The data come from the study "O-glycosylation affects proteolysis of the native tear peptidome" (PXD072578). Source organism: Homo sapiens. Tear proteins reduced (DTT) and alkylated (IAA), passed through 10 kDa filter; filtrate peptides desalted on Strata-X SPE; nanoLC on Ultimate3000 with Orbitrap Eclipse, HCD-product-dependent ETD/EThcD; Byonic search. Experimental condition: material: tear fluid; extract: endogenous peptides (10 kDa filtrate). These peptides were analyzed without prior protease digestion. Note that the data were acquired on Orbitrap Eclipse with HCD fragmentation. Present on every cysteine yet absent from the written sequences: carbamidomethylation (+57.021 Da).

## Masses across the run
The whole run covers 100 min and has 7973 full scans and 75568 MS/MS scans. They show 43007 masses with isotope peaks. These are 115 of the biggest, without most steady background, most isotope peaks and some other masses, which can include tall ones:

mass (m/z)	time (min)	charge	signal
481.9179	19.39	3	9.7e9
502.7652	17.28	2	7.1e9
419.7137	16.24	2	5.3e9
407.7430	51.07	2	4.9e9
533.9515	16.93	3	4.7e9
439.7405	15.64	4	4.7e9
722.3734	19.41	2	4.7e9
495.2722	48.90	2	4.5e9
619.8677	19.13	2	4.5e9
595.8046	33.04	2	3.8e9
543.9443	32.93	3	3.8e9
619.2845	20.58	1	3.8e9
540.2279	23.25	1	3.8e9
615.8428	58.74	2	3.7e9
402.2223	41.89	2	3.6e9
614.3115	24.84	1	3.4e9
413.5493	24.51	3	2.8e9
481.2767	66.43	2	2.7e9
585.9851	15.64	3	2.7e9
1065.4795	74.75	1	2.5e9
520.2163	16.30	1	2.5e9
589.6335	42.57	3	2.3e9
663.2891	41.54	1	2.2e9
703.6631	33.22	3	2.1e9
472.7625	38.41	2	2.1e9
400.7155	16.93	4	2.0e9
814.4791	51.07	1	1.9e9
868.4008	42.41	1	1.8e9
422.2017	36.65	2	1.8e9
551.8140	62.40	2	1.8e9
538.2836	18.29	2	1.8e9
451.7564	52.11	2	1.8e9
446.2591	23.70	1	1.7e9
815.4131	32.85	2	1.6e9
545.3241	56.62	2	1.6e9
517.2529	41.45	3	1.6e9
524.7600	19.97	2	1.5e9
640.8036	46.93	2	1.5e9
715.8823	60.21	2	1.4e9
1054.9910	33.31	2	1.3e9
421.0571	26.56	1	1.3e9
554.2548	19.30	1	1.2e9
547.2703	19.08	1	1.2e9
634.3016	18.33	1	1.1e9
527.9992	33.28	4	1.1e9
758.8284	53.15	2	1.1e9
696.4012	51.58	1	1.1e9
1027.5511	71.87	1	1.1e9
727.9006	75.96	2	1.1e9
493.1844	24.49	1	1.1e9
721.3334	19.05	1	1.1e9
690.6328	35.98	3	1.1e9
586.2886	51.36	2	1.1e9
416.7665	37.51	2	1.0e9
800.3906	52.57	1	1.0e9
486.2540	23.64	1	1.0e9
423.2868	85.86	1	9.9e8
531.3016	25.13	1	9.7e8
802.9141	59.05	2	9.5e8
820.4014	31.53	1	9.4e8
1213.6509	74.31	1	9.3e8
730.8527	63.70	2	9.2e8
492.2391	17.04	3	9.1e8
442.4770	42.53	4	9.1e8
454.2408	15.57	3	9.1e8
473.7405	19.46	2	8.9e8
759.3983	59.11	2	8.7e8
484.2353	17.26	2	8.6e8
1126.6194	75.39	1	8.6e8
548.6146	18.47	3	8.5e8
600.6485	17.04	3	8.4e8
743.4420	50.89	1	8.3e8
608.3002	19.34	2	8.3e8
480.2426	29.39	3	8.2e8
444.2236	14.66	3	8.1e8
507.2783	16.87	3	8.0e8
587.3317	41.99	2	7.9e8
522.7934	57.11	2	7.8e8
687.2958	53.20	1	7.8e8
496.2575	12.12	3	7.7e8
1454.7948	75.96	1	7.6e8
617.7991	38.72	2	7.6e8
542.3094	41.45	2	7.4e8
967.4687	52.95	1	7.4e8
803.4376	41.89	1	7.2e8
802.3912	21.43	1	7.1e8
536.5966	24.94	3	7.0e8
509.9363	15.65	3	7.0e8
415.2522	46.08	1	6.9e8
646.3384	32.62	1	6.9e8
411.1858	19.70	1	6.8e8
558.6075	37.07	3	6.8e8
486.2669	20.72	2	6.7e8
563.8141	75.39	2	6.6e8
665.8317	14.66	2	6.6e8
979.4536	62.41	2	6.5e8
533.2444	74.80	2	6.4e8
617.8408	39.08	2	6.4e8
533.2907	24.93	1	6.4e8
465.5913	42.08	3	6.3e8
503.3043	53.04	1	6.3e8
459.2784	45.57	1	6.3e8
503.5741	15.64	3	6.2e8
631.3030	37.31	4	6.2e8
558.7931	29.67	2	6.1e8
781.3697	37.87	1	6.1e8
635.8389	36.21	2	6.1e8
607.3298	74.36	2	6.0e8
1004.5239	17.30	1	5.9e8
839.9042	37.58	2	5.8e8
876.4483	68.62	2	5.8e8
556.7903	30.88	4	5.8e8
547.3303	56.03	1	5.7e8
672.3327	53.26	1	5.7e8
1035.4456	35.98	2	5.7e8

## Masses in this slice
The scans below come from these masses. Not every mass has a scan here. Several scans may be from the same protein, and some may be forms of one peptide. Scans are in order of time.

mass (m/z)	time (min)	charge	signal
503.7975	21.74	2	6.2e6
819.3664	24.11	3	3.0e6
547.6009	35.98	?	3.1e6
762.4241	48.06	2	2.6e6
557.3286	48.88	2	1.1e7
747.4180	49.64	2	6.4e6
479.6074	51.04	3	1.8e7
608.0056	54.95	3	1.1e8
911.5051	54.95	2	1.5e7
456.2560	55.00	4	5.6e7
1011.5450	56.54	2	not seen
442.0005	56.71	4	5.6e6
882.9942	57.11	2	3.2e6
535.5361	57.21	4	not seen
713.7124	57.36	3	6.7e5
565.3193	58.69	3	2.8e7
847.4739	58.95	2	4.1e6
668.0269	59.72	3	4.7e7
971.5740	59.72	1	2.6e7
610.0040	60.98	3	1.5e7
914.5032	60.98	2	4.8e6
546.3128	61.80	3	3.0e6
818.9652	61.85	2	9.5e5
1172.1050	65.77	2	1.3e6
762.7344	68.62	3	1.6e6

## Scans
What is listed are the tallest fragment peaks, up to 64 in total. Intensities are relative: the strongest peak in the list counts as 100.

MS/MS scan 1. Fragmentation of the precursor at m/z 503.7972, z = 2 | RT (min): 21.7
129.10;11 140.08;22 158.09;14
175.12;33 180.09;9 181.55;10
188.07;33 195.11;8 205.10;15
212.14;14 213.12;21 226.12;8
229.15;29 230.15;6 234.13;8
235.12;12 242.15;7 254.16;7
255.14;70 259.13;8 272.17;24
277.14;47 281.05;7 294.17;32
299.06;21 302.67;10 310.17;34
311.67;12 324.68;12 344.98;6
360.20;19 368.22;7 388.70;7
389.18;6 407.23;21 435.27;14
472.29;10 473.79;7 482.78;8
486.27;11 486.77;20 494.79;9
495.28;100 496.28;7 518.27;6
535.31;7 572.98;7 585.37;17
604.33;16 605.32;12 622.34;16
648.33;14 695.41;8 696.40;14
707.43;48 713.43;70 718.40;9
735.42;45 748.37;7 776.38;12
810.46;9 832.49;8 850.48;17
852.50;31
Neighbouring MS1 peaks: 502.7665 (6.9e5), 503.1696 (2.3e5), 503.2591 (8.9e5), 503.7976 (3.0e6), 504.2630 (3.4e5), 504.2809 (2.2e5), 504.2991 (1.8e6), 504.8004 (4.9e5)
Top hit: HRQLSLPR, 99%
From: Proline-rich protein 4 (PRR4, Q16378)
Ions assigned: 495.28 (precursor-NH3 2+); 713.43 (y6); 255.14 (y2-NH3); 707.43 (a6); 277.14 (b2-NH3); 735.42 (b6); 175.12 (y1); 294.17 (b2); 852.50 (y7-NH3); 272.17 (y2); 585.37 (y5); 604.33 (b5-H2O); 622.34 (b5); 696.40 (y6-NH3); 158.09 (y1-NH3); 435.27 (y7 2+); 311.67 (b5 2+); 605.32 (b5-NH3); 472.29 (y4); 302.67 (b5-H2O 2+); 494.79 (precursor-H2O 2+); 718.40 (b6-NH3); 695.41 (y6-H2O); 832.49 (b7); 535.31 (b4); 368.22 (b6 2+); 254.16 (y2-H2O)

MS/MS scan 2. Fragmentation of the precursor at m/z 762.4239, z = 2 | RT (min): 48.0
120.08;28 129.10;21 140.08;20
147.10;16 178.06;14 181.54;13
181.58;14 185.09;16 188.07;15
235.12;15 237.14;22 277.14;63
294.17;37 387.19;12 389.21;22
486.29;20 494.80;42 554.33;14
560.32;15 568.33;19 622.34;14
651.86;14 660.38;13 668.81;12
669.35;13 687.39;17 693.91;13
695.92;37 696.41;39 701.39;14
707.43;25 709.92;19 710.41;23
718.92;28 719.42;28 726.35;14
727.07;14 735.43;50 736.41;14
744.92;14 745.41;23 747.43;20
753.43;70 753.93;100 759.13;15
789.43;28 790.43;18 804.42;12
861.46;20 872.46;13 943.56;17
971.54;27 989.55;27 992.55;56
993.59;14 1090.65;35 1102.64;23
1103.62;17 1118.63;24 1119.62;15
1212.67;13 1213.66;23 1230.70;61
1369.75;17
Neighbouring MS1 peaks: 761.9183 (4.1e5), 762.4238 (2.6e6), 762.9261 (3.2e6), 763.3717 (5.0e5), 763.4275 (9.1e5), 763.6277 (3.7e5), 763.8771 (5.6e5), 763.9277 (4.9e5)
Relative to scan 1, this peptide measures about 517.25 Da heavier. Recurring here: that scan's b2, b5 and b6. Moved by the same mass, divided by the ion's charge: that scan's y2 to 789.43 (y7 here), y4 to 989.55 (y9 here), y5 to 1102.64 (y10 here), y6 to 1230.70 (y11 here), y7 2+ to 693.91 (y12 2+ here).
Top hit: HRQLSLPRFPSVS, 99%
From: Proline-rich protein 4 (PRR4, Q16378)
Ions assigned: 753.93 (precursor-NH3 2+); 753.43 (precursor-H2O 2+); 277.14 (b2-NH3); 1230.70 (y11); 735.43 (b6); 494.80 (b8 2+); 294.17 (b2); 120.08 (imm. F); 789.43 (y7); 971.54 (b8-NH3); 989.55 (y9); 1118.63 (b9-NH3); 1102.64 (y10); 710.41 (b12 2+ 13C); 1213.66 (y11-NH3); 389.21 (y4); 486.29 (b8-NH3 2+); 709.92 (b12 2+); 568.33 (b9 2+); 1369.75 (y12-NH3); 185.09 (PS internal); 701.39 (b12-NH3 2+); 622.34 (b5); 651.86 (b11-NH3 2+); 660.38 (b11 2+); 693.91 (y12 2+); 1212.67 (y11-H2O)

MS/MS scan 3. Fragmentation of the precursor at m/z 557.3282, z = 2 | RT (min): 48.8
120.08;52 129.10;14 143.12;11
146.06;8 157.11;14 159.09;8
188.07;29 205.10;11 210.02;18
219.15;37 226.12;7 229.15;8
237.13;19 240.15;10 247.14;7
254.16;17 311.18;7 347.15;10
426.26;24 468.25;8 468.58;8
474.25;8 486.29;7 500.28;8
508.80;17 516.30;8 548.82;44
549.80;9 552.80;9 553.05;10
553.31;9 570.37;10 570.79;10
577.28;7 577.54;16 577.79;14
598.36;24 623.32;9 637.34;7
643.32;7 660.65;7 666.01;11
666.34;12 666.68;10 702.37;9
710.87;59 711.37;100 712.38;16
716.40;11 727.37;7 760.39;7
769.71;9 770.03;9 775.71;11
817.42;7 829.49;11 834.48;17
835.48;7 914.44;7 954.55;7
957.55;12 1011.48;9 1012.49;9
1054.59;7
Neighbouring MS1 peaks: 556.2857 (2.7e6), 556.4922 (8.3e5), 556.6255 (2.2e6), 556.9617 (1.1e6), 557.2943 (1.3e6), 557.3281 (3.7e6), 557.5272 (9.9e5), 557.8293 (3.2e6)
Top hit: RQLSLPRFP, 95%
From: Proline-rich protein 4 (PRR4, Q16378)
Ions assigned: 120.08 (imm. F); 548.82 (precursor-NH3 2+); 598.36 (b5); 426.26 (b7 2+); 957.55 (y8); 829.49 (y7); 716.40 (y6); 570.37 (a5); 468.25 (b4-NH3); 516.30 (y4)

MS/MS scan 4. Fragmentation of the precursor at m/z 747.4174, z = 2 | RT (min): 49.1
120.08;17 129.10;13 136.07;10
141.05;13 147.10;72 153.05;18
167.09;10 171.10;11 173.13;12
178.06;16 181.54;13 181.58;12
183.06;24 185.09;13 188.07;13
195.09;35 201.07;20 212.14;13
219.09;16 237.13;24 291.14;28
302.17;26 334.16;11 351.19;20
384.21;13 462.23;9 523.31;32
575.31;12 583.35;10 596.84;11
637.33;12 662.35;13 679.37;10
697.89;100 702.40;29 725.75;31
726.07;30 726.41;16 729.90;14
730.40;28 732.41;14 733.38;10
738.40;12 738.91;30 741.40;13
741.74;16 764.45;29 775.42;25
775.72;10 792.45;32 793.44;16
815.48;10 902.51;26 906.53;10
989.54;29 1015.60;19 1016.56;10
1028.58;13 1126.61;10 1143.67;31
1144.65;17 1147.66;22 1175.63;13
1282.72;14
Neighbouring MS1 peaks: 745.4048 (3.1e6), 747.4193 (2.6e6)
Top hit: GHRQLSLPRFPSV, 99%
From: Proline-rich protein 4 (PRR4, Q16378)
Ions assigned: 195.09 (b2); 523.31 (b9 2+); 792.45 (b7); 1143.67 (y10); 738.91 (precursor-NH3 2+); 702.40 (y6); 764.45 (a7); 302.17 (y3); 902.51 (y8); 775.42 (b7-NH3); 351.19 (b3); 1015.60 (y9); 120.08 (imm. F); 1282.72 (y11-NH3); 1175.63 (b10-NH3); 1028.58 (b9-NH3); 662.35 (b6-NH3); 575.31 (b5-NH3); 334.16 (b3-NH3); 596.84 (b10 2+); 679.37 (b6); 815.48 (y7); 167.09 (a2); 1126.61 (y10-NH3); 462.23 (b4-NH3)

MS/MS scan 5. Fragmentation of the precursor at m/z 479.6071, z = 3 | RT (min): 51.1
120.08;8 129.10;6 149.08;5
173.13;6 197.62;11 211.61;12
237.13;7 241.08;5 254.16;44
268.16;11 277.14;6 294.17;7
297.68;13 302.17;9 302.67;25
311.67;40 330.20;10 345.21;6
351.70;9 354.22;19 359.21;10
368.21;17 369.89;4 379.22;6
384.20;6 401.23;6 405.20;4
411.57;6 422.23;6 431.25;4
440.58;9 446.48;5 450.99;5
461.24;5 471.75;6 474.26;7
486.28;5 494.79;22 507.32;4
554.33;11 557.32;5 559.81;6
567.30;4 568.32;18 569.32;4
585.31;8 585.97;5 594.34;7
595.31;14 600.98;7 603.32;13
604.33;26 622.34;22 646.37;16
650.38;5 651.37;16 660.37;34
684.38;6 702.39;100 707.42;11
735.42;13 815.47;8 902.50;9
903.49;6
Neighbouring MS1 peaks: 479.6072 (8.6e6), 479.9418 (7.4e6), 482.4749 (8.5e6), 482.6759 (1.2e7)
Against scan 4, the neutral mass is about 57.02 Da lighter. Recurring here: that scan's y3, y6, y7 and y8. Moved by the same mass, divided by the ion's charge: that scan's b3 to 294.17 (b2 here), b6 to 622.34 (b5 here), b7 to 735.42 (b6 here), b9 2+ to 494.79 (b8 2+ here), b10 2+ to 568.32 (b9 2+ here).
Top hit: HRQLSLPRFPSV, 99%
From: Proline-rich protein 4 (PRR4, Q16378)
Ions assigned: 702.39 (y6); 254.16 (PR internal); 311.67 (b5 2+); 660.37 (b11 2+); 604.33 (b5-H2O); 302.67 (b5-H2O 2+); 622.34 (b5); 494.79 (b8 2+); 568.32 (b9 2+); 368.21 (b6 2+); 651.37 (b11-H2O 2+); 735.42 (b6); 211.61 (b3 2+); 707.42 (a6); 268.16 (b4 2+); 359.21 (b6-H2O 2+); 302.17 (y3); 902.50 (y8); 351.70 (y6 2+); 815.47 (y7); 585.31 (PRFPS internal); 120.08 (imm. F); 294.17 (b2); 594.34 (a5); 277.14 (b2-NH3); 684.38 (y6-H2O); 422.23 (b3); 401.23 (PRF internal); 559.81 (b9-NH3 2+); 650.38 (y11 2+); 486.28 (b8-NH3 2+); 405.20 (b3-NH3)

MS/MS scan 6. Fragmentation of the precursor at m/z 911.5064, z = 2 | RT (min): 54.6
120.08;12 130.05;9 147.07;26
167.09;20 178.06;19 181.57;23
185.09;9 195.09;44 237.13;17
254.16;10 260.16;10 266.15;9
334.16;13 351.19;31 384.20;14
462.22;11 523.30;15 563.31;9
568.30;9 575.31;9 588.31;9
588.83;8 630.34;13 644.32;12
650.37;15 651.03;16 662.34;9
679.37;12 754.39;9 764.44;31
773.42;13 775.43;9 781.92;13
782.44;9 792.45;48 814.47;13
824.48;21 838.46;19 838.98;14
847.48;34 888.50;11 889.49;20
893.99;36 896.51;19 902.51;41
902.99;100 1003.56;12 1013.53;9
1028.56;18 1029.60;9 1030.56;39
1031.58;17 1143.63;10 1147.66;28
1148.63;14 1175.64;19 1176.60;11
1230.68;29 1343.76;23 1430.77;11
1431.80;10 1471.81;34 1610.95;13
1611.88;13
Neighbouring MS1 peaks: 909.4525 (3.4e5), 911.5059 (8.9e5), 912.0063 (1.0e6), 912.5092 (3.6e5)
Against scan 4, the neutral mass is about 328.18 Da heavier. The peaks in common include that scan's b2, b3, b6, b7 and b9 2+. Moved by the same mass: scan 4's y3 to 630.34 (y6 here), y6 to 1030.56 (y9 here), y7 to 1143.63 (y10 here), y8 to 1230.68 (y11 here), y9 to 1343.76 (y12 here).
Top hit: GHRQLSLPRFPSVSLQ, 99%
From: Proline-rich protein 4 (PRR4, Q16378)
Ions assigned: 902.99 (precursor-NH3 2+); 792.45 (b7); 195.09 (b2); 902.51 (precursor-H2O 2+); 1030.56 (y9); 1471.81 (y13); 351.19 (b3); 1230.68 (y11); 147.07 (y1); 1343.76 (y12); 889.49 (b8); 167.09 (a2); 838.46 (b15 2+); 1175.64 (b10-NH3); 1028.56 (b9-NH3); 523.30 (b9 2+); 781.92 (b14 2+); 814.47 (y14 2+); 773.42 (b14-NH3 2+); 334.16 (b3-NH3); 630.34 (y6); 679.37 (b6); 120.08 (imm. F); 462.22 (b4-NH3); 254.16 (PR internal); 1143.63 (y10); 260.16 (y2); 575.31 (b5-NH3); 588.31 (b10-NH3 2+); 185.09 (PS internal); 662.34 (b6-NH3); 130.05 (y1-NH3); 775.43 (b7-NH3); 1013.53 (y9-NH3)

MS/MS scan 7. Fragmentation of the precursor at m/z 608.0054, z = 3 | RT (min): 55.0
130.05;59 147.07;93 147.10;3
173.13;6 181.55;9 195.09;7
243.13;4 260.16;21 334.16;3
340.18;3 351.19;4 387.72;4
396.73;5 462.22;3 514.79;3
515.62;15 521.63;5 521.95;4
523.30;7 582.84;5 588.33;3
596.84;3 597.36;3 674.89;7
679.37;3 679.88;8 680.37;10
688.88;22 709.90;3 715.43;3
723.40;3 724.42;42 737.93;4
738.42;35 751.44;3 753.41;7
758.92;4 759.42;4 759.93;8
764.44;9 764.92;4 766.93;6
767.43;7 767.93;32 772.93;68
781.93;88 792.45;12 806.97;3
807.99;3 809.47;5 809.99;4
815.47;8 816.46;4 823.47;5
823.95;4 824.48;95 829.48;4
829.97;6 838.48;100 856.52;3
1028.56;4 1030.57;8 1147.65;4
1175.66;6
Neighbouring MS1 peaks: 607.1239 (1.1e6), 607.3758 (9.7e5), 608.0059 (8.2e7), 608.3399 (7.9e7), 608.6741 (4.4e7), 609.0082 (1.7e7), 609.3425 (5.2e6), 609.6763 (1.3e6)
The same neutral mass as scan 6, at another charge and at about the same time. Recurring here: that scan's b6, b7, b9 2+, b14 2+, b15 2+, y1, y2 and y9.
Top hit: GHRQLSLPRFPSVSLQ, 99%
From: Proline-rich protein 4 (PRR4, Q16378)
Ions assigned: 838.48 (b15 2+); 147.07 (y1); 781.93 (b14 2+); 772.93 (b14-H2O 2+); 130.05 (y1-NH3); 738.42 (b13 2+); 688.88 (b12 2+); 260.16 (y2); 792.45 (b7); 680.37 (b12-NH3 2+); 1030.57 (y9); 679.88 (b12-H2O 2+); 523.30 (b9 2+); 195.09 (b2); 829.97 (b15-NH3 2+); 1175.66 (b10-NH3); 396.73 (b7 2+); 243.13 (y2-NH3); 1028.56 (b9-NH3); 351.19 (b3); 387.72 (b7-H2O 2+); 829.48 (b15-H2O 2+); 679.37 (b6); 334.16 (b3-NH3); 462.22 (b4-NH3); 514.79 (b9-NH3 2+); 588.33 (b10-NH3 2+); 340.18 (b6 2+); 596.84 (b10 2+)

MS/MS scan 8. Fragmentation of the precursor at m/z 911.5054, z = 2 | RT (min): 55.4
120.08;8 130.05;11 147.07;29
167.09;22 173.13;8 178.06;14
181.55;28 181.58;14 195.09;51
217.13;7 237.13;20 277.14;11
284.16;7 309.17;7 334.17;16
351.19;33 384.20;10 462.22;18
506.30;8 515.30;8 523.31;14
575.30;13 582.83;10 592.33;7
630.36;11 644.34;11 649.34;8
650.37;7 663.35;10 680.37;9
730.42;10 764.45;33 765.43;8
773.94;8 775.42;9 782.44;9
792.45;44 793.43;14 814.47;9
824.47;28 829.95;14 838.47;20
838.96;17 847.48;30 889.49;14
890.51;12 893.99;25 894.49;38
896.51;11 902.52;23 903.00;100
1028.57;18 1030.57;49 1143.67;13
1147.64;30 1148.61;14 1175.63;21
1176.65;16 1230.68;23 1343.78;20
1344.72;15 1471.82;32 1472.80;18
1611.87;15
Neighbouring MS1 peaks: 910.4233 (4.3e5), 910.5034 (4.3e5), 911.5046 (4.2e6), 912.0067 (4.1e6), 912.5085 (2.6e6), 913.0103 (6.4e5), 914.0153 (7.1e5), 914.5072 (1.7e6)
Same neutral mass as scan 7, in a different charge state and at about the same time. Shared peaks include that scan's b2, b3, b7, b9 2+, b15 2+, y1 and y9.
Top hit: GHRQLSLPRFPSVSLQ, 99%
From: Proline-rich protein 4 (PRR4, Q16378)
Ions assigned: 903.00 (precursor-NH3 2+); 195.09 (b2); 1030.57 (y9); 792.45 (b7); 351.19 (b3); 1471.82 (y13); 147.07 (y1); 1230.68 (y11); 902.52 (precursor-H2O 2+); 167.09 (a2); 1175.63 (b10-NH3); 1343.78 (y12); 838.47 (b15 2+); 462.22 (b4-NH3); 1028.57 (b9-NH3); 334.17 (b3-NH3); 829.95 (b15-NH3 2+); 889.49 (b8); 523.31 (b9 2+); 575.30 (b5-NH3); 1143.67 (y10); 630.36 (y6); 130.05 (y1-NH3); 775.42 (b7-NH3); 680.37 (b12-NH3 2+); 814.47 (y14 2+); 120.08 (imm. F); 592.33 (b5)

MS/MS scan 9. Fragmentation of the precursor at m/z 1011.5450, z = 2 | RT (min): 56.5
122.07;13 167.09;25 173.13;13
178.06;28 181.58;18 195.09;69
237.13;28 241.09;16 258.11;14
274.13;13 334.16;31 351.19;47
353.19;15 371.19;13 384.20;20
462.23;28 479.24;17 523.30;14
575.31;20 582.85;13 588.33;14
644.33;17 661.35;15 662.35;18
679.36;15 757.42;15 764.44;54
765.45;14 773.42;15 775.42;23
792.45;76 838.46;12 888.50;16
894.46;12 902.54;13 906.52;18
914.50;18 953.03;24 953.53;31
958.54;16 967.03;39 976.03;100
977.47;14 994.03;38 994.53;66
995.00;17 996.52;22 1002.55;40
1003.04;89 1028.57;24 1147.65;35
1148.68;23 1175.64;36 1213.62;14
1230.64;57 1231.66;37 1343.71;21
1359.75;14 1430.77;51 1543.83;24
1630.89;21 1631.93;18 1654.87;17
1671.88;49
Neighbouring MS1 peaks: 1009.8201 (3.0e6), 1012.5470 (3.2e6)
Relative to scan 6, the neutral mass is about 200.08 Da heavier. Recurring here: that scan's b2, b3, b6, b7, b9 2+ and b15 2+. Moved by the same mass: scan 6's y9 to 1230.64 (y11 here), y10 to 1343.71 (y12 here), y11 to 1430.77 (y13 here), y12 to 1543.83 (y14 here), y13 to 1671.88 (y15 here).
Top hit: GHRQLSLPRFPSVSLQEA, 99%
From: Proline-rich protein 4 (PRR4, Q16378)
Ions assigned: 1003.04 (precursor-NH3 2+); 792.45 (b7); 195.09 (b2); 1230.64 (y11); 1430.77 (y13); 1671.88 (y15); 351.19 (b3); 1002.55 (precursor-H2O 2+); 967.03 (b17 2+); 1175.64 (b10-NH3); 334.16 (b3-NH3); 462.23 (b4-NH3); 167.09 (a2); 1028.57 (b9-NH3); 1543.83 (y14); 775.42 (b7-NH3); 1343.71 (y12); 575.31 (b5-NH3); 914.50 (y16 2+); 662.35 (b6-NH3); 1654.87 (y15-NH3); 479.24 (b4); 661.35 (b6-H2O); 679.36 (b6); 773.42 (b14-NH3 2+); 977.47 (y9); 1359.75 (b12-NH3); 1213.62 (y11-NH3); 523.30 (b9 2+); 588.33 (b10-NH3 2+); 258.11 (QE internal); 371.19 (LQE internal); 838.46 (b15 2+)

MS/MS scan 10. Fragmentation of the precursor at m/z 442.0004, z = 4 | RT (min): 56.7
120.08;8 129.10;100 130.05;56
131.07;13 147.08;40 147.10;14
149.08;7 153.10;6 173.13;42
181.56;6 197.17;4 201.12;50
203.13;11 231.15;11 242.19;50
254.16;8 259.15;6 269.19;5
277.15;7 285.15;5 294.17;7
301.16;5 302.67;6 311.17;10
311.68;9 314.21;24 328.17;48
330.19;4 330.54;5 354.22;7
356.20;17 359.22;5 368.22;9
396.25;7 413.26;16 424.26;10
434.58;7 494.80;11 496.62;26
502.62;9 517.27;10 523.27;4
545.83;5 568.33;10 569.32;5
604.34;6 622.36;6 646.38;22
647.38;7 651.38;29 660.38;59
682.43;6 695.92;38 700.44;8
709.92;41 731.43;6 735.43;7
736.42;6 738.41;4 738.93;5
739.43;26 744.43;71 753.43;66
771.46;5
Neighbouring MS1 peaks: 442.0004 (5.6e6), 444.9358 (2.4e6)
Compared with scan 7, the neutral mass is about 57.02 Da lighter. Recurring here: scan 7's y1. Moved by the same mass, divided by the ion's charge: that scan's b3 to 294.17 (b2 here), b6 to 622.36 (b5 here), b7 to 735.43 (b6 here), b7 2+ to 368.22 (b6 2+ here), b9 2+ to 494.80 (b8 2+ here).
Top hit: HRQLSLPRFPSVSLQ, 99%
From: Proline-rich protein 4 (PRR4, Q16378)
Ions assigned: 744.43 (b13-H2O 2+); 753.43 (b13 2+); 660.38 (b11 2+); 130.05 (y1-NH3); 709.92 (b12 2+); 147.08 (y1); 651.38 (b11-H2O 2+); 314.21 (LSL internal); 494.80 (b8 2+); 568.33 (b9 2+); 368.22 (b6 2+); 502.62 (b13 3+); 311.68 (b5 2+); 120.08 (imm. F); 294.17 (b2); 735.43 (b6); 736.42 (y13 2+); 604.34 (b5-H2O); 302.67 (b5-H2O 2+); 622.36 (b5); 359.22 (b6-H2O 2+)

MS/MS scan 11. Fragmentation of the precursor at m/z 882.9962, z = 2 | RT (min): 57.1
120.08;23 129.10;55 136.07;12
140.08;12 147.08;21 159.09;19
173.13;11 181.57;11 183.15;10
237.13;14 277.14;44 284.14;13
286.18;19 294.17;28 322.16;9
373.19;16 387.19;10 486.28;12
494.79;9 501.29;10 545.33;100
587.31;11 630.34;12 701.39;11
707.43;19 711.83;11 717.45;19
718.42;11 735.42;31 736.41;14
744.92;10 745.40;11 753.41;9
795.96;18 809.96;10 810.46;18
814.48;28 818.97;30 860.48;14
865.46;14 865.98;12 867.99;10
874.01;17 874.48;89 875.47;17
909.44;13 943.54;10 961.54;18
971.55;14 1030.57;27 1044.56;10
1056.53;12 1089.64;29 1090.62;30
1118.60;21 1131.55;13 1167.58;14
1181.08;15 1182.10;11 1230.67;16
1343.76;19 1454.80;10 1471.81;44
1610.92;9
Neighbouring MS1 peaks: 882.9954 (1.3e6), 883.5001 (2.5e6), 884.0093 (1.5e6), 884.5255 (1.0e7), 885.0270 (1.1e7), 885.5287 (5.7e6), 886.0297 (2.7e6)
The same neutral mass as scan 10, in a different charge state and at about the same time. The peaks in common include scan 10's b2, b6, b8 2+, b13 2+, y1 and y13 2+.
Top hit: HRQLSLPRFPSVSLQ, 99%
From: Proline-rich protein 4 (PRR4, Q16378)
Ions assigned: 874.48 (precursor-NH3 2+); 277.14 (b2-NH3); 1471.81 (y13); 735.42 (b6); 294.17 (b2); 814.48 (y14 2+); 1030.57 (y9); 120.08 (imm. F); 147.08 (y1); 1118.60 (b9-NH3); 707.43 (a6); 1343.76 (y12); 810.46 (b14 2+ 13C); 874.01 (precursor-H2O 2+); 1230.67 (y11); 971.55 (b8-NH3); 736.41 (y13 2+); 486.28 (b8-NH3 2+); 630.34 (y6); 701.39 (b12-NH3 2+); 1454.80 (y13-NH3); 809.96 (b14 2+); 744.92 (b13-NH3 2+); 494.79 (b8 2+); 753.41 (b13 2+); 1610.92 (y14-NH3)

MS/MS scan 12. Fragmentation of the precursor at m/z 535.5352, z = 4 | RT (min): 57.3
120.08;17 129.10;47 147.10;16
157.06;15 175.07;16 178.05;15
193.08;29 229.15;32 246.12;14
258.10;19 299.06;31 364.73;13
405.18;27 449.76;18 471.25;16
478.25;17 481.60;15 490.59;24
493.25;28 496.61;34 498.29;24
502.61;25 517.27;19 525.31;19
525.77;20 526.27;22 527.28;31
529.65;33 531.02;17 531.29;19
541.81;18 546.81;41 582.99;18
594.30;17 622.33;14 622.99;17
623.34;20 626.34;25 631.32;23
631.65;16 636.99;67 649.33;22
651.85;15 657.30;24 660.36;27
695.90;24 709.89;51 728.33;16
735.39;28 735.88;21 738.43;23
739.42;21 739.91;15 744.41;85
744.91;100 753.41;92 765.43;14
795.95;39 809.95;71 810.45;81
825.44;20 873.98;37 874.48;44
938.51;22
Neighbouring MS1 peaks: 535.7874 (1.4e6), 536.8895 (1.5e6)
Top hit: HRQLSLPRFPSVSLQEASS, 90%
From: Proline-rich protein 4 (PRR4, Q16378)
Ions assigned: 744.91 (b13-NH3 2+); 753.41 (b13 2+); 744.41 (b13-H2O 2+); 810.45 (b14 2+ 13C); 809.95 (b14 2+); 709.89 (b12 2+); 874.48 (b15 2+ 13C); 873.98 (b15 2+); 193.08 (y2); 660.36 (b11 2+); 502.61 (b13 3+); 938.51 (b16 2+); 531.29 (precursor-NH3 4+); 582.99 (b15 3+); 531.02 (precursor-H2O 4+); 120.08 (imm. F); 175.07 (y2-H2O); 651.85 (b11-NH3 2+); 622.33 (b5)

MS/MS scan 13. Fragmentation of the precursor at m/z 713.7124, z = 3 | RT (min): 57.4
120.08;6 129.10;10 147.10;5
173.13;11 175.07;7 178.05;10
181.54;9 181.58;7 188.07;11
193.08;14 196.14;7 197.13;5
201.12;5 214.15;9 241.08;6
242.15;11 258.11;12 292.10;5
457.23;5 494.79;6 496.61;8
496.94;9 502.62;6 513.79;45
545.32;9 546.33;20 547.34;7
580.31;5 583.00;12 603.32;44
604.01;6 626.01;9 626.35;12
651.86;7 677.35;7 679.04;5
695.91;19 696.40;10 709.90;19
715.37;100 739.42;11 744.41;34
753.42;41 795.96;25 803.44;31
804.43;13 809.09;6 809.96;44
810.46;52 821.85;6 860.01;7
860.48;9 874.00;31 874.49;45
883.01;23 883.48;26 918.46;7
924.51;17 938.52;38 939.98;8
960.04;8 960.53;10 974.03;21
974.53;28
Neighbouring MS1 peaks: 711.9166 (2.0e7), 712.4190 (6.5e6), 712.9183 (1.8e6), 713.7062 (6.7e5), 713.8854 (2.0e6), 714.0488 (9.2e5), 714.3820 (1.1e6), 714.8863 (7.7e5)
The same neutral mass as scan 12, at another charge and at about the same time. The peaks in common include that scan's b12 2+, b13 2+, b14 2+, b15 2+, b16 2+ and y2.
Top hit: HRQLSLPRFPSVSLQEASS, 90%
From: Proline-rich protein 4 (PRR4, Q16378)
Ions assigned: 810.46 (b14 2+ 13C); 809.96 (b14 2+); 753.42 (b13 2+); 938.52 (b16 2+); 744.41 (b13-H2O 2+); 874.00 (b15 2+); 974.53 (b17 2+ 13C); 974.03 (b17 2+); 709.90 (b12 2+); 193.08 (y2); 175.07 (y2-H2O); 651.86 (b11-NH3 2+); 494.79 (b8 2+); 120.08 (imm. F)

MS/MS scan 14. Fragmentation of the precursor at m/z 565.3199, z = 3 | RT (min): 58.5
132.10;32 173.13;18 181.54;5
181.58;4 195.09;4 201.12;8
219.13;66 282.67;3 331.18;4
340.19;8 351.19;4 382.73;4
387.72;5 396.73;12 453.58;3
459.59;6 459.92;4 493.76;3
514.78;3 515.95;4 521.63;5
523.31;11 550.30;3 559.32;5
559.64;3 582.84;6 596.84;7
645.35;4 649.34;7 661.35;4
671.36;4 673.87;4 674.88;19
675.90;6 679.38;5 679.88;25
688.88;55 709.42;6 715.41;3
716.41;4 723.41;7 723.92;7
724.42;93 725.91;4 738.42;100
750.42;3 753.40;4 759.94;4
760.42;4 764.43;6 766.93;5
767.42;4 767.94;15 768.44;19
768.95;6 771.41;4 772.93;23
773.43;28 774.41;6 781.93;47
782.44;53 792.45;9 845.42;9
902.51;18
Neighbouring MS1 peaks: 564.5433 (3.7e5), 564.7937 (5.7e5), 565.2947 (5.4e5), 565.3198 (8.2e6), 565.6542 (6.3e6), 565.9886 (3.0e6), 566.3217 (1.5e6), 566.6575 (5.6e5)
Compared with scan 7, this peptide measures about 128.06 Da lighter. Recurring here: scan 7's b6 2+, b7, b7 2+, b9 2+, b10 2+, b12 2+, b13 2+ and b14 2+. Shifted by that mass: that scan's y2 to 132.10 (y1 here), y9 to 902.51 (y8 here).
Top hit: GHRQLSLPRFPSVSL, 99%
From: Proline-rich protein 4 (PRR4, Q16378)
Ions assigned: 738.42 (b13 2+); 219.13 (y2); 688.88 (b12 2+); 782.44 (b14 2+ 13C); 781.93 (b14 2+); 132.10 (y1); 773.43 (b14-NH3 2+); 679.88 (b12-H2O 2+); 772.93 (b14-H2O 2+); 902.51 (y8); 396.73 (b7 2+); 523.31 (b9 2+); 792.45 (b7); 201.12 (y2-H2O); 340.19 (b6 2+); 596.84 (b10 2+); 387.72 (b7-H2O 2+); 559.32 (precursor-H2O 3+); 661.35 (b6-H2O); 351.19 (b3); 331.18 (b6-H2O 2+); 195.09 (b2); 645.35 (b11 2+); 559.64 (precursor-NH3 3+)

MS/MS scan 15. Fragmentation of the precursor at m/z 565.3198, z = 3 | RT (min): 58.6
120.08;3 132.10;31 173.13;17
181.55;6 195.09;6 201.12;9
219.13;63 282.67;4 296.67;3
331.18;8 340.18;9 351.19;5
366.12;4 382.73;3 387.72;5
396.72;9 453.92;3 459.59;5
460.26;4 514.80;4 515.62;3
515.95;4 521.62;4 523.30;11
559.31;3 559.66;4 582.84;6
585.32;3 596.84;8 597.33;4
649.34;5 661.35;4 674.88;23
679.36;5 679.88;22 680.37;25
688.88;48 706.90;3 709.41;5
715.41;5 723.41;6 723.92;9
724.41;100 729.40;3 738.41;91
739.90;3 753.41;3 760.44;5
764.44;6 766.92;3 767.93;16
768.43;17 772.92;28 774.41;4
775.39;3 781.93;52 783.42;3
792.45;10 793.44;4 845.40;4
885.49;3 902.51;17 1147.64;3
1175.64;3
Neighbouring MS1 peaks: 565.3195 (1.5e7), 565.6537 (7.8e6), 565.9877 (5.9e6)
Same precursor as scan 14 and at about the same time. Shared peaks include that scan's b9 2+, b10 2+, b12 2+, b13 2+, b14 2+, y1, y2 and y8.
Top hit: GHRQLSLPRFPSVSL, 99%
From: Proline-rich protein 4 (PRR4, Q16378)
Ions assigned: 738.41 (b13 2+); 219.13 (y2); 781.93 (b14 2+); 688.88 (b12 2+); 132.10 (y1); 772.92 (b14-H2O 2+); 680.37 (b12-NH3 2+); 679.88 (b12-H2O 2+); 902.51 (y8); 523.30 (b9 2+); 792.45 (b7); 201.12 (y2-H2O); 396.72 (b7 2+); 340.18 (b6 2+); 331.18 (b6-H2O 2+); 596.84 (b10 2+); 195.09 (b2); 387.72 (b7-H2O 2+); 351.19 (b3); 679.36 (b6); 661.35 (b6-H2O); 559.31 (precursor-H2O 3+); 1175.64 (b10-NH3); 296.67 (b5 2+); 120.08 (imm. F)

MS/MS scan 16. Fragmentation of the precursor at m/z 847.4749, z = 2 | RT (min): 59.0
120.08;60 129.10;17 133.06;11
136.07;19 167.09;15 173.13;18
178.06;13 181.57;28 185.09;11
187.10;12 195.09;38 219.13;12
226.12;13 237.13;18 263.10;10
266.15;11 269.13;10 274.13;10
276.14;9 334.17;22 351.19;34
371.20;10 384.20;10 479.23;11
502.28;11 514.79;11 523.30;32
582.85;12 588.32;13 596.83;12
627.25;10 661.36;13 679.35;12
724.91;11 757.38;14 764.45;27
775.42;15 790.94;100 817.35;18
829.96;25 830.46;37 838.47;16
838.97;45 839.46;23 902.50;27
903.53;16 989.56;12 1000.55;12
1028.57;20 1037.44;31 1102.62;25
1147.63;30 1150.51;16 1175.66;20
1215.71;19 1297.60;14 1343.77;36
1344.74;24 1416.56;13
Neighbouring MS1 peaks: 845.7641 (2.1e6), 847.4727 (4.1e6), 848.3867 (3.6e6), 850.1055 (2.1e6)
The same neutral mass as scan 15, in a different charge state and at about the same time. The peaks in common include that scan's b2, b3, b6, b9 2+, b10 2+, y2 and y8.
Top hit: GHRQLSLPRFPSVSL, 99%
From: Proline-rich protein 4 (PRR4, Q16378)
Ions assigned: 120.08 (imm. F); 838.97 (precursor-NH3 2+); 195.09 (b2); 1343.77 (y12); 351.19 (b3); 523.30 (b9 2+); 902.50 (y8); 1102.62 (y10); 334.17 (b3-NH3); 1175.66 (b10-NH3); 1028.57 (b9-NH3); 1215.71 (y11); 838.47 (precursor-H2O 2+); 167.09 (a2); 775.42 (b7-NH3); 661.36 (b6-H2O); 588.32 (b10-NH3 2+); 219.13 (y2); 187.10 (SV internal); 679.35 (b6); 596.83 (b10 2+); 185.09 (PS internal); 502.28 (y5); 514.79 (b9-NH3 2+)

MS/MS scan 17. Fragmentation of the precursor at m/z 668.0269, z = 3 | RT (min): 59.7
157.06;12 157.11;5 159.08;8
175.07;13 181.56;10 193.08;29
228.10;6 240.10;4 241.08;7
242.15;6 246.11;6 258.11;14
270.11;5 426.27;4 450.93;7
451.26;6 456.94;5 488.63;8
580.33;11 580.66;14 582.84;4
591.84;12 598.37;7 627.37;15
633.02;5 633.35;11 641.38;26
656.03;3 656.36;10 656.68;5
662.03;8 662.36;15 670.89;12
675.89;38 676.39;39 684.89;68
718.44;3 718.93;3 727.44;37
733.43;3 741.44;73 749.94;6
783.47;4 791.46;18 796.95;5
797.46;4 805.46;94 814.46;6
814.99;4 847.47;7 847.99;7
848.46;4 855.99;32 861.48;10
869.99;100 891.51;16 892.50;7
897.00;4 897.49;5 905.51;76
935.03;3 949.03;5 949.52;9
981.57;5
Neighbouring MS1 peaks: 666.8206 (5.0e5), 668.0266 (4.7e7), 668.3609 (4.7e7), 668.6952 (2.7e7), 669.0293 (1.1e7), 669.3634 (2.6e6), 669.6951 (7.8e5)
Compared with scan 12, the neutral mass is about 137.05 Da lighter. The peaks in common include that scan's y2. Shifted by that mass, divided by the ion's charge: that scan's b11 2+ to 591.84 (b10 2+ here), b12 2+ to 641.38 (b11 2+ here), b13 2+ to 684.89 (b12 2+ here), b14 2+ to 741.44 (b13 2+ here), b15 2+ to 805.46 (b14 2+ here).
Top hit: RQLSLPRFPSVSLQEASS, 99%
From: Proline-rich protein 4 (PRR4, Q16378)
Ions assigned: 869.99 (b15 2+); 805.46 (b14 2+); 905.51 (b16 2+); 741.44 (b13 2+); 684.89 (b12 2+); 676.39 (b12-H2O 2+ 13C); 675.89 (b12-H2O 2+); 193.08 (y2); 641.38 (b11 2+); 662.36 (precursor-NH3 3+); 258.11 (QE internal); 175.07 (y2-H2O); 591.84 (b10 2+); 861.48 (b15-NH3 2+); 949.52 (b17 2+ 13C); 662.03 (precursor-H2O 3+); 159.08 (AS internal); 598.37 (b5); 246.11 (y3-H2O); 897.49 (b16-NH3 2+ 13C); 949.03 (b17 2+); 981.57 (b8-NH3); 796.95 (b14-NH3 2+); 897.00 (b16-NH3 2+); 426.27 (b7 2+); 582.84 (b10-H2O 2+); 240.10 (QE-H2O internal)

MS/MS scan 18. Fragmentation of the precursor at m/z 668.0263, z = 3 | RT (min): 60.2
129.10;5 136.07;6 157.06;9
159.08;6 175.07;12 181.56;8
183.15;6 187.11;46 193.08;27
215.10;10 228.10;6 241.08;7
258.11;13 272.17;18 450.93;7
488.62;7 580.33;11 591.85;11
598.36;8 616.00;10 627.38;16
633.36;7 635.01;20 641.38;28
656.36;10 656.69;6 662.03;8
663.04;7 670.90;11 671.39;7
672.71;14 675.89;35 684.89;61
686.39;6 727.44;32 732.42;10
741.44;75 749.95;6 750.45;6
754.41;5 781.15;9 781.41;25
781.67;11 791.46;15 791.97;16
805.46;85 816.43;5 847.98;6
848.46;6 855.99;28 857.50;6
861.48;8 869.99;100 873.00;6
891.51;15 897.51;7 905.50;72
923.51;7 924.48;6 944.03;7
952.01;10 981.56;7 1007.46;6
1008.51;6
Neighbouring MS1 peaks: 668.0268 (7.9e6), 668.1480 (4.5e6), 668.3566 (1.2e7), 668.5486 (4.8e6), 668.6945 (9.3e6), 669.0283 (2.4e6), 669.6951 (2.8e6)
The same precursor as scan 17 and at about the same time. Recurring here: that scan's b10 2+, b11 2+, b12 2+, b13 2+, b14 2+, b15 2+, b16 2+ and y2.
Top hit: RQLSLPRFPSVSLQEASS, 99%
From: Proline-rich protein 4 (PRR4, Q16378)
Ions assigned: 869.99 (b15 2+); 805.46 (b14 2+); 741.44 (b13 2+); 905.50 (b16 2+); 684.89 (b12 2+); 187.11 (SV internal); 675.89 (b12-H2O 2+); 641.38 (b11 2+); 193.08 (y2); 258.11 (QE internal); 175.07 (y2-H2O); 591.85 (b10 2+); 662.03 (precursor-H2O 3+); 861.48 (b15-NH3 2+); 598.36 (b5); 981.56 (b8-NH3); 159.08 (AS internal)

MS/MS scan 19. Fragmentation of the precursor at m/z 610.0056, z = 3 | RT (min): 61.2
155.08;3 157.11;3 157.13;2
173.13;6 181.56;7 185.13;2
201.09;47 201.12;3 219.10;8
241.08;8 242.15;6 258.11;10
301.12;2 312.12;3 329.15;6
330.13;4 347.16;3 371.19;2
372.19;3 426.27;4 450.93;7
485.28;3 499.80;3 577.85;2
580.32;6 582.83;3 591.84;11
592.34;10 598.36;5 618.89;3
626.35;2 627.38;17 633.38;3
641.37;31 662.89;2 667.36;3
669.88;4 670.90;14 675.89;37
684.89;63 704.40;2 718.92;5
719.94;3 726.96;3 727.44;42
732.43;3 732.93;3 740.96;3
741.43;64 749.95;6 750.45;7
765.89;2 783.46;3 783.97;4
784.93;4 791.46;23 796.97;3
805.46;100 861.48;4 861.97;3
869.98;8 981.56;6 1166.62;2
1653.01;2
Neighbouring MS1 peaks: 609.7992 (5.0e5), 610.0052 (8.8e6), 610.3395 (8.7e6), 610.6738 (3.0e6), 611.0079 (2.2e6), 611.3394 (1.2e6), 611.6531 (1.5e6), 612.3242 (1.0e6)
Relative to scan 18, the neutral mass is about 174.06 Da lighter. Recurring here: that scan's b5, b10 2+, b11 2+, b12 2+, b13 2+, b14 2+ and b15 2+.
Top hit: RQLSLPRFPSVSLQEA, 99%
From: Proline-rich protein 4 (PRR4, Q16378)
Ions assigned: 805.46 (b14 2+); 741.43 (b13 2+); 684.89 (b12 2+); 201.09 (y2-H2O); 675.89 (b12-H2O 2+); 641.37 (b11 2+); 591.84 (b10 2+); 258.11 (QE internal); 869.98 (b15 2+); 219.10 (y2); 981.56 (b8-NH3); 242.15 (QL internal); 329.15 (y3-H2O); 598.36 (b5); 426.27 (b7 2+); 330.13 (y3-NH3); 861.48 (b15-NH3 2+); 732.93 (b13-NH3 2+); 582.83 (b10-H2O 2+); 485.28 (b4); 201.12 (LS internal); 347.16 (y3); 499.80 (b8 2+); 732.43 (b13-H2O 2+); 371.19 (LQE internal)

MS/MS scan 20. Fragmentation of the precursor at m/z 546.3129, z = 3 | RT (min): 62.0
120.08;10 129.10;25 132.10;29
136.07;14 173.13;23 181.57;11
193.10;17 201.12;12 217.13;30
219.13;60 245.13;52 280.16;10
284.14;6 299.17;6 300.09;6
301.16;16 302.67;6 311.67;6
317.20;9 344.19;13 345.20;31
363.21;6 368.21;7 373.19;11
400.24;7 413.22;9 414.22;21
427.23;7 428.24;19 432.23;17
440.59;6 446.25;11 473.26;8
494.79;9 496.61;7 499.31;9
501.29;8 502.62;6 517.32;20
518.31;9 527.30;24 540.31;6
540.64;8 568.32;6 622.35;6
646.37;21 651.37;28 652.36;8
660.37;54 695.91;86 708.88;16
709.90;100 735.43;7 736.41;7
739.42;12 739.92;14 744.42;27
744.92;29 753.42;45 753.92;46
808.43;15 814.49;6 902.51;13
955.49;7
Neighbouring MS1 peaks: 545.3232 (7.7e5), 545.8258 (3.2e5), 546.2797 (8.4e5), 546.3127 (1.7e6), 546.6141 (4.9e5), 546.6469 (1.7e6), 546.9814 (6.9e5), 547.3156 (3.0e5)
Against scan 16, this peptide measures about 57.02 Da lighter. Recurring here: that scan's y2 and y8. Shifted by that mass, divided by the ion's charge: that scan's b9 2+ to 494.79 (b8 2+ here), b10 2+ to 568.32 (b9 2+ here).
Top hit: HRQLSLPRFPSVSL, 99%
From: Proline-rich protein 4 (PRR4, Q16378)
Ions assigned: 709.90 (b12 2+); 219.13 (y2); 660.37 (b11 2+); 753.92 (b13 2+ 13C); 753.42 (b13 2+); 744.92 (b13-NH3 2+); 132.10 (y1); 651.37 (b11-H2O 2+); 744.42 (b13-H2O 2+); 902.51 (y8); 201.12 (y2-H2O); 120.08 (imm. F); 494.79 (b8 2+); 540.64 (precursor-NH3 3+); 368.21 (b6 2+); 735.43 (b6); 302.67 (b5-H2O 2+); 311.67 (b5 2+); 568.32 (b9 2+); 540.31 (precursor-H2O 3+); 622.35 (b5)

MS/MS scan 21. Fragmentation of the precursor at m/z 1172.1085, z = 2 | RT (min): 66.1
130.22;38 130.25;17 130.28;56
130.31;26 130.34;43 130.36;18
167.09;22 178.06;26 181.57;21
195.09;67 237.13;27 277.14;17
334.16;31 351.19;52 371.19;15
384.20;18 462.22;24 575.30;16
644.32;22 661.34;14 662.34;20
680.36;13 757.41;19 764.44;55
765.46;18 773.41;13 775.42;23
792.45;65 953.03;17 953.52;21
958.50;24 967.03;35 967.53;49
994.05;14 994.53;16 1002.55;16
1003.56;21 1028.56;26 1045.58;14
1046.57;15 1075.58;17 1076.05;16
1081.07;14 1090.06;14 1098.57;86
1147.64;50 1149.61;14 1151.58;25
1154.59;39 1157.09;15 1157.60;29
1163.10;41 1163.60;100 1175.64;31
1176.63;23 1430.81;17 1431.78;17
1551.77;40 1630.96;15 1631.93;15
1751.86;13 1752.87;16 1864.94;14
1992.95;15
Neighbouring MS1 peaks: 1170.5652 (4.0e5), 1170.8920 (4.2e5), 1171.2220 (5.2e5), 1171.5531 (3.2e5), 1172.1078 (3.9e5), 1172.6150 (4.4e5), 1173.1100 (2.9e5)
Relative to scan 9, the neutral mass is about 321.13 Da heavier. Recurring here: that scan's b2, b3, b7 and b17 2+. Shifted by that mass: that scan's y11 to 1551.77 (y14 here).
Top hit: GHRQLSLPRFPSVSLQEASSF, 90%
From: Proline-rich protein 4 (PRR4, Q16378)
Ions assigned: 1163.60 (precursor-NH3 2+); 195.09 (b2); 792.45 (b7); 351.19 (b3); 967.53 (b17 2+ 13C); 1163.10 (precursor-H2O 2+); 1551.77 (y14); 967.03 (b17 2+); 1175.64 (b10-NH3); 334.16 (b3-NH3); 1028.56 (b9-NH3); 1151.58 (y11); 958.50 (b17-NH3 2+); 462.22 (b4-NH3); 775.42 (b7-NH3); 167.09 (a2); 662.34 (b6-NH3); 1002.55 (b18 2+); 575.30 (b5-NH3); 1045.58 (b9); 994.05 (b18-NH3 2+); 1081.07 (b20-NH3 2+); 773.41 (b14-NH3 2+); 680.36 (b12-NH3 2+)

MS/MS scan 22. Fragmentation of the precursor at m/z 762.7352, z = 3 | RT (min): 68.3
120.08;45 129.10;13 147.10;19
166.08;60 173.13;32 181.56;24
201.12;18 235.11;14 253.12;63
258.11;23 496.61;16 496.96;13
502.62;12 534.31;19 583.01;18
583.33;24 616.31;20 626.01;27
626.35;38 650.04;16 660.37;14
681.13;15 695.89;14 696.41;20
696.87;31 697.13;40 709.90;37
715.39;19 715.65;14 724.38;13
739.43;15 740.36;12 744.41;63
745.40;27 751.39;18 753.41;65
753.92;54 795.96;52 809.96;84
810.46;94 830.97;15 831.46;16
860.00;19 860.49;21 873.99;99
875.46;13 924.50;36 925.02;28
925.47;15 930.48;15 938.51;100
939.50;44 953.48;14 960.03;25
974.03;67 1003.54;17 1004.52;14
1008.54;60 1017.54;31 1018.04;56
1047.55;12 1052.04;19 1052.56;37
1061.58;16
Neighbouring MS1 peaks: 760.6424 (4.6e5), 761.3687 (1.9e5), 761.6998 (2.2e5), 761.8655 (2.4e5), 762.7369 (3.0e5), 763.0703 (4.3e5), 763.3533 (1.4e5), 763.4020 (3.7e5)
Relative to scan 13, the neutral mass is about 147.07 Da heavier. Recurring here: that scan's b12 2+, b13 2+, b14 2+, b15 2+, b16 2+ and b17 2+.
Top hit: HRQLSLPRFPSVSLQEASSF, 90%
From: Proline-rich protein 4 (PRR4, Q16378)
Ions assigned: 938.51 (b16 2+); 873.99 (b15 2+); 810.46 (b14 2+ 13C); 809.96 (b14 2+); 974.03 (b17 2+); 753.41 (b13 2+); 253.12 (y2); 744.41 (b13-H2O 2+); 166.08 (y1); 1008.54 (b18-H2O 2+); 1018.04 (b18 2+ 13C); 120.08 (imm. F); 1052.56 (b19-NH3 2+); 709.90 (b12 2+); 924.50 (y17-NH3 2+); 173.13 (LS-CO internal); 1017.54 (b18 2+); 258.11 (QE internal); 1052.04 (b19-H2O 2+); 201.12 (LS internal); 660.37 (b11 2+); 235.11 (y2-H2O)

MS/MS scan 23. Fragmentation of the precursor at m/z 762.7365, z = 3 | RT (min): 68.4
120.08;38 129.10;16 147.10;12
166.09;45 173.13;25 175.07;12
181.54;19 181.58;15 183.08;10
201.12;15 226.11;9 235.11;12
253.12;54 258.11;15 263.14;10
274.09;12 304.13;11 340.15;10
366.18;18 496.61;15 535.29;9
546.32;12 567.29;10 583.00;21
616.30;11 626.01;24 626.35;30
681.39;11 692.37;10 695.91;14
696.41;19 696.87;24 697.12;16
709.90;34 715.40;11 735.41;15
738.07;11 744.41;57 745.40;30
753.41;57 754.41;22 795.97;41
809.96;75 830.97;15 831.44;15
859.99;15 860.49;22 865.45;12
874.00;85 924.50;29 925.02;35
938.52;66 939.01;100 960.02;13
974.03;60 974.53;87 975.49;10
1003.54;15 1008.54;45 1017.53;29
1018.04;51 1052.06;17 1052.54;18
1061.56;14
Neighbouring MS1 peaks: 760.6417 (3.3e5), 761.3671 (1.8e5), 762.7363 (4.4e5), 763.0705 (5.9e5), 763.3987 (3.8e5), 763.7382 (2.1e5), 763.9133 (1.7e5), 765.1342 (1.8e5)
The same precursor as scan 22 and at about the same time. Recurring here: scan 22's b13 2+, b14 2+, b15 2+, b16 2+, b17 2+, b18 2+, y1 and y2.
Top hit: HRQLSLPRFPSVSLQEASSF, 90%
From: Proline-rich protein 4 (PRR4, Q16378)
Ions assigned: 939.01 (b16 2+ 13C); 974.53 (b17 2+ 13C); 874.00 (b15 2+); 809.96 (b14 2+); 938.52 (b16 2+); 974.03 (b17 2+); 753.41 (b13 2+); 744.41 (b13-H2O 2+); 253.12 (y2); 1018.04 (b18 2+ 13C); 166.09 (y1); 1008.54 (b18-H2O 2+); 120.08 (imm. F); 709.90 (b12 2+); 1017.53 (b18 2+); 1052.54 (b19-NH3 2+); 1052.06 (b19-H2O 2+); 258.11 (QE internal); 235.11 (y2-H2O); 175.07 (SS internal); 340.15 (y3)

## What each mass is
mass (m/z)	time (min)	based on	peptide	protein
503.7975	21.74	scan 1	HRQLSLPR	PRR4
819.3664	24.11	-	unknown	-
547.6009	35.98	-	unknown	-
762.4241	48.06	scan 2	HRQLSLPRFPSVS	PRR4
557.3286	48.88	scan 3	RQLSLPRFP	PRR4
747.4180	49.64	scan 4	GHRQLSLPRFPSV	PRR4
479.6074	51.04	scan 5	HRQLSLPRFPSV	PRR4
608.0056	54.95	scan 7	GHRQLSLPRFPSVSLQ	PRR4
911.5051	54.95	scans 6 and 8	GHRQLSLPRFPSVSLQ	PRR4
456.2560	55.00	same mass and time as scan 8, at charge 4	GHRQLSLPRFPSVSLQ	PRR4
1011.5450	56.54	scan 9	GHRQLSLPRFPSVSLQEA	PRR4
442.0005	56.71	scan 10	HRQLSLPRFPSVSLQ	PRR4
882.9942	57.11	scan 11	HRQLSLPRFPSVSLQ	PRR4
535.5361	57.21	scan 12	HRQLSLPRFPSVSLQEASS	PRR4
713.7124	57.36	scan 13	HRQLSLPRFPSVSLQEASS	PRR4
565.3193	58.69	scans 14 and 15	GHRQLSLPRFPSVSL	PRR4
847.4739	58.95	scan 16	GHRQLSLPRFPSVSL	PRR4
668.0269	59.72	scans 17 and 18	RQLSLPRFPSVSLQEASS	PRR4
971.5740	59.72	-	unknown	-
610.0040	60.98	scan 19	RQLSLPRFPSVSLQEA	PRR4
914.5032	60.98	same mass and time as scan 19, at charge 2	RQLSLPRFPSVSLQEA	PRR4
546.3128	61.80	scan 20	HRQLSLPRFPSVSL	PRR4
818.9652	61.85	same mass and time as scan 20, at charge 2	HRQLSLPRFPSVSL	PRR4
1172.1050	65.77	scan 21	GHRQLSLPRFPSVSLQEASSF	PRR4
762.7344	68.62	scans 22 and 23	HRQLSLPRFPSVSLQEASSF	PRR4

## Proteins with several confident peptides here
- Scans 1, 2, 3, 4, 5, 6, 7, 8, 9, 10, 11, 12, 13, 14, 15, 16, 17, 18, 19, 20, 21, 22 and 23: 15 peptides of Proline-rich protein 4 (PRR4, Q16378). These scans cover residues 98-118 of its 134 residues.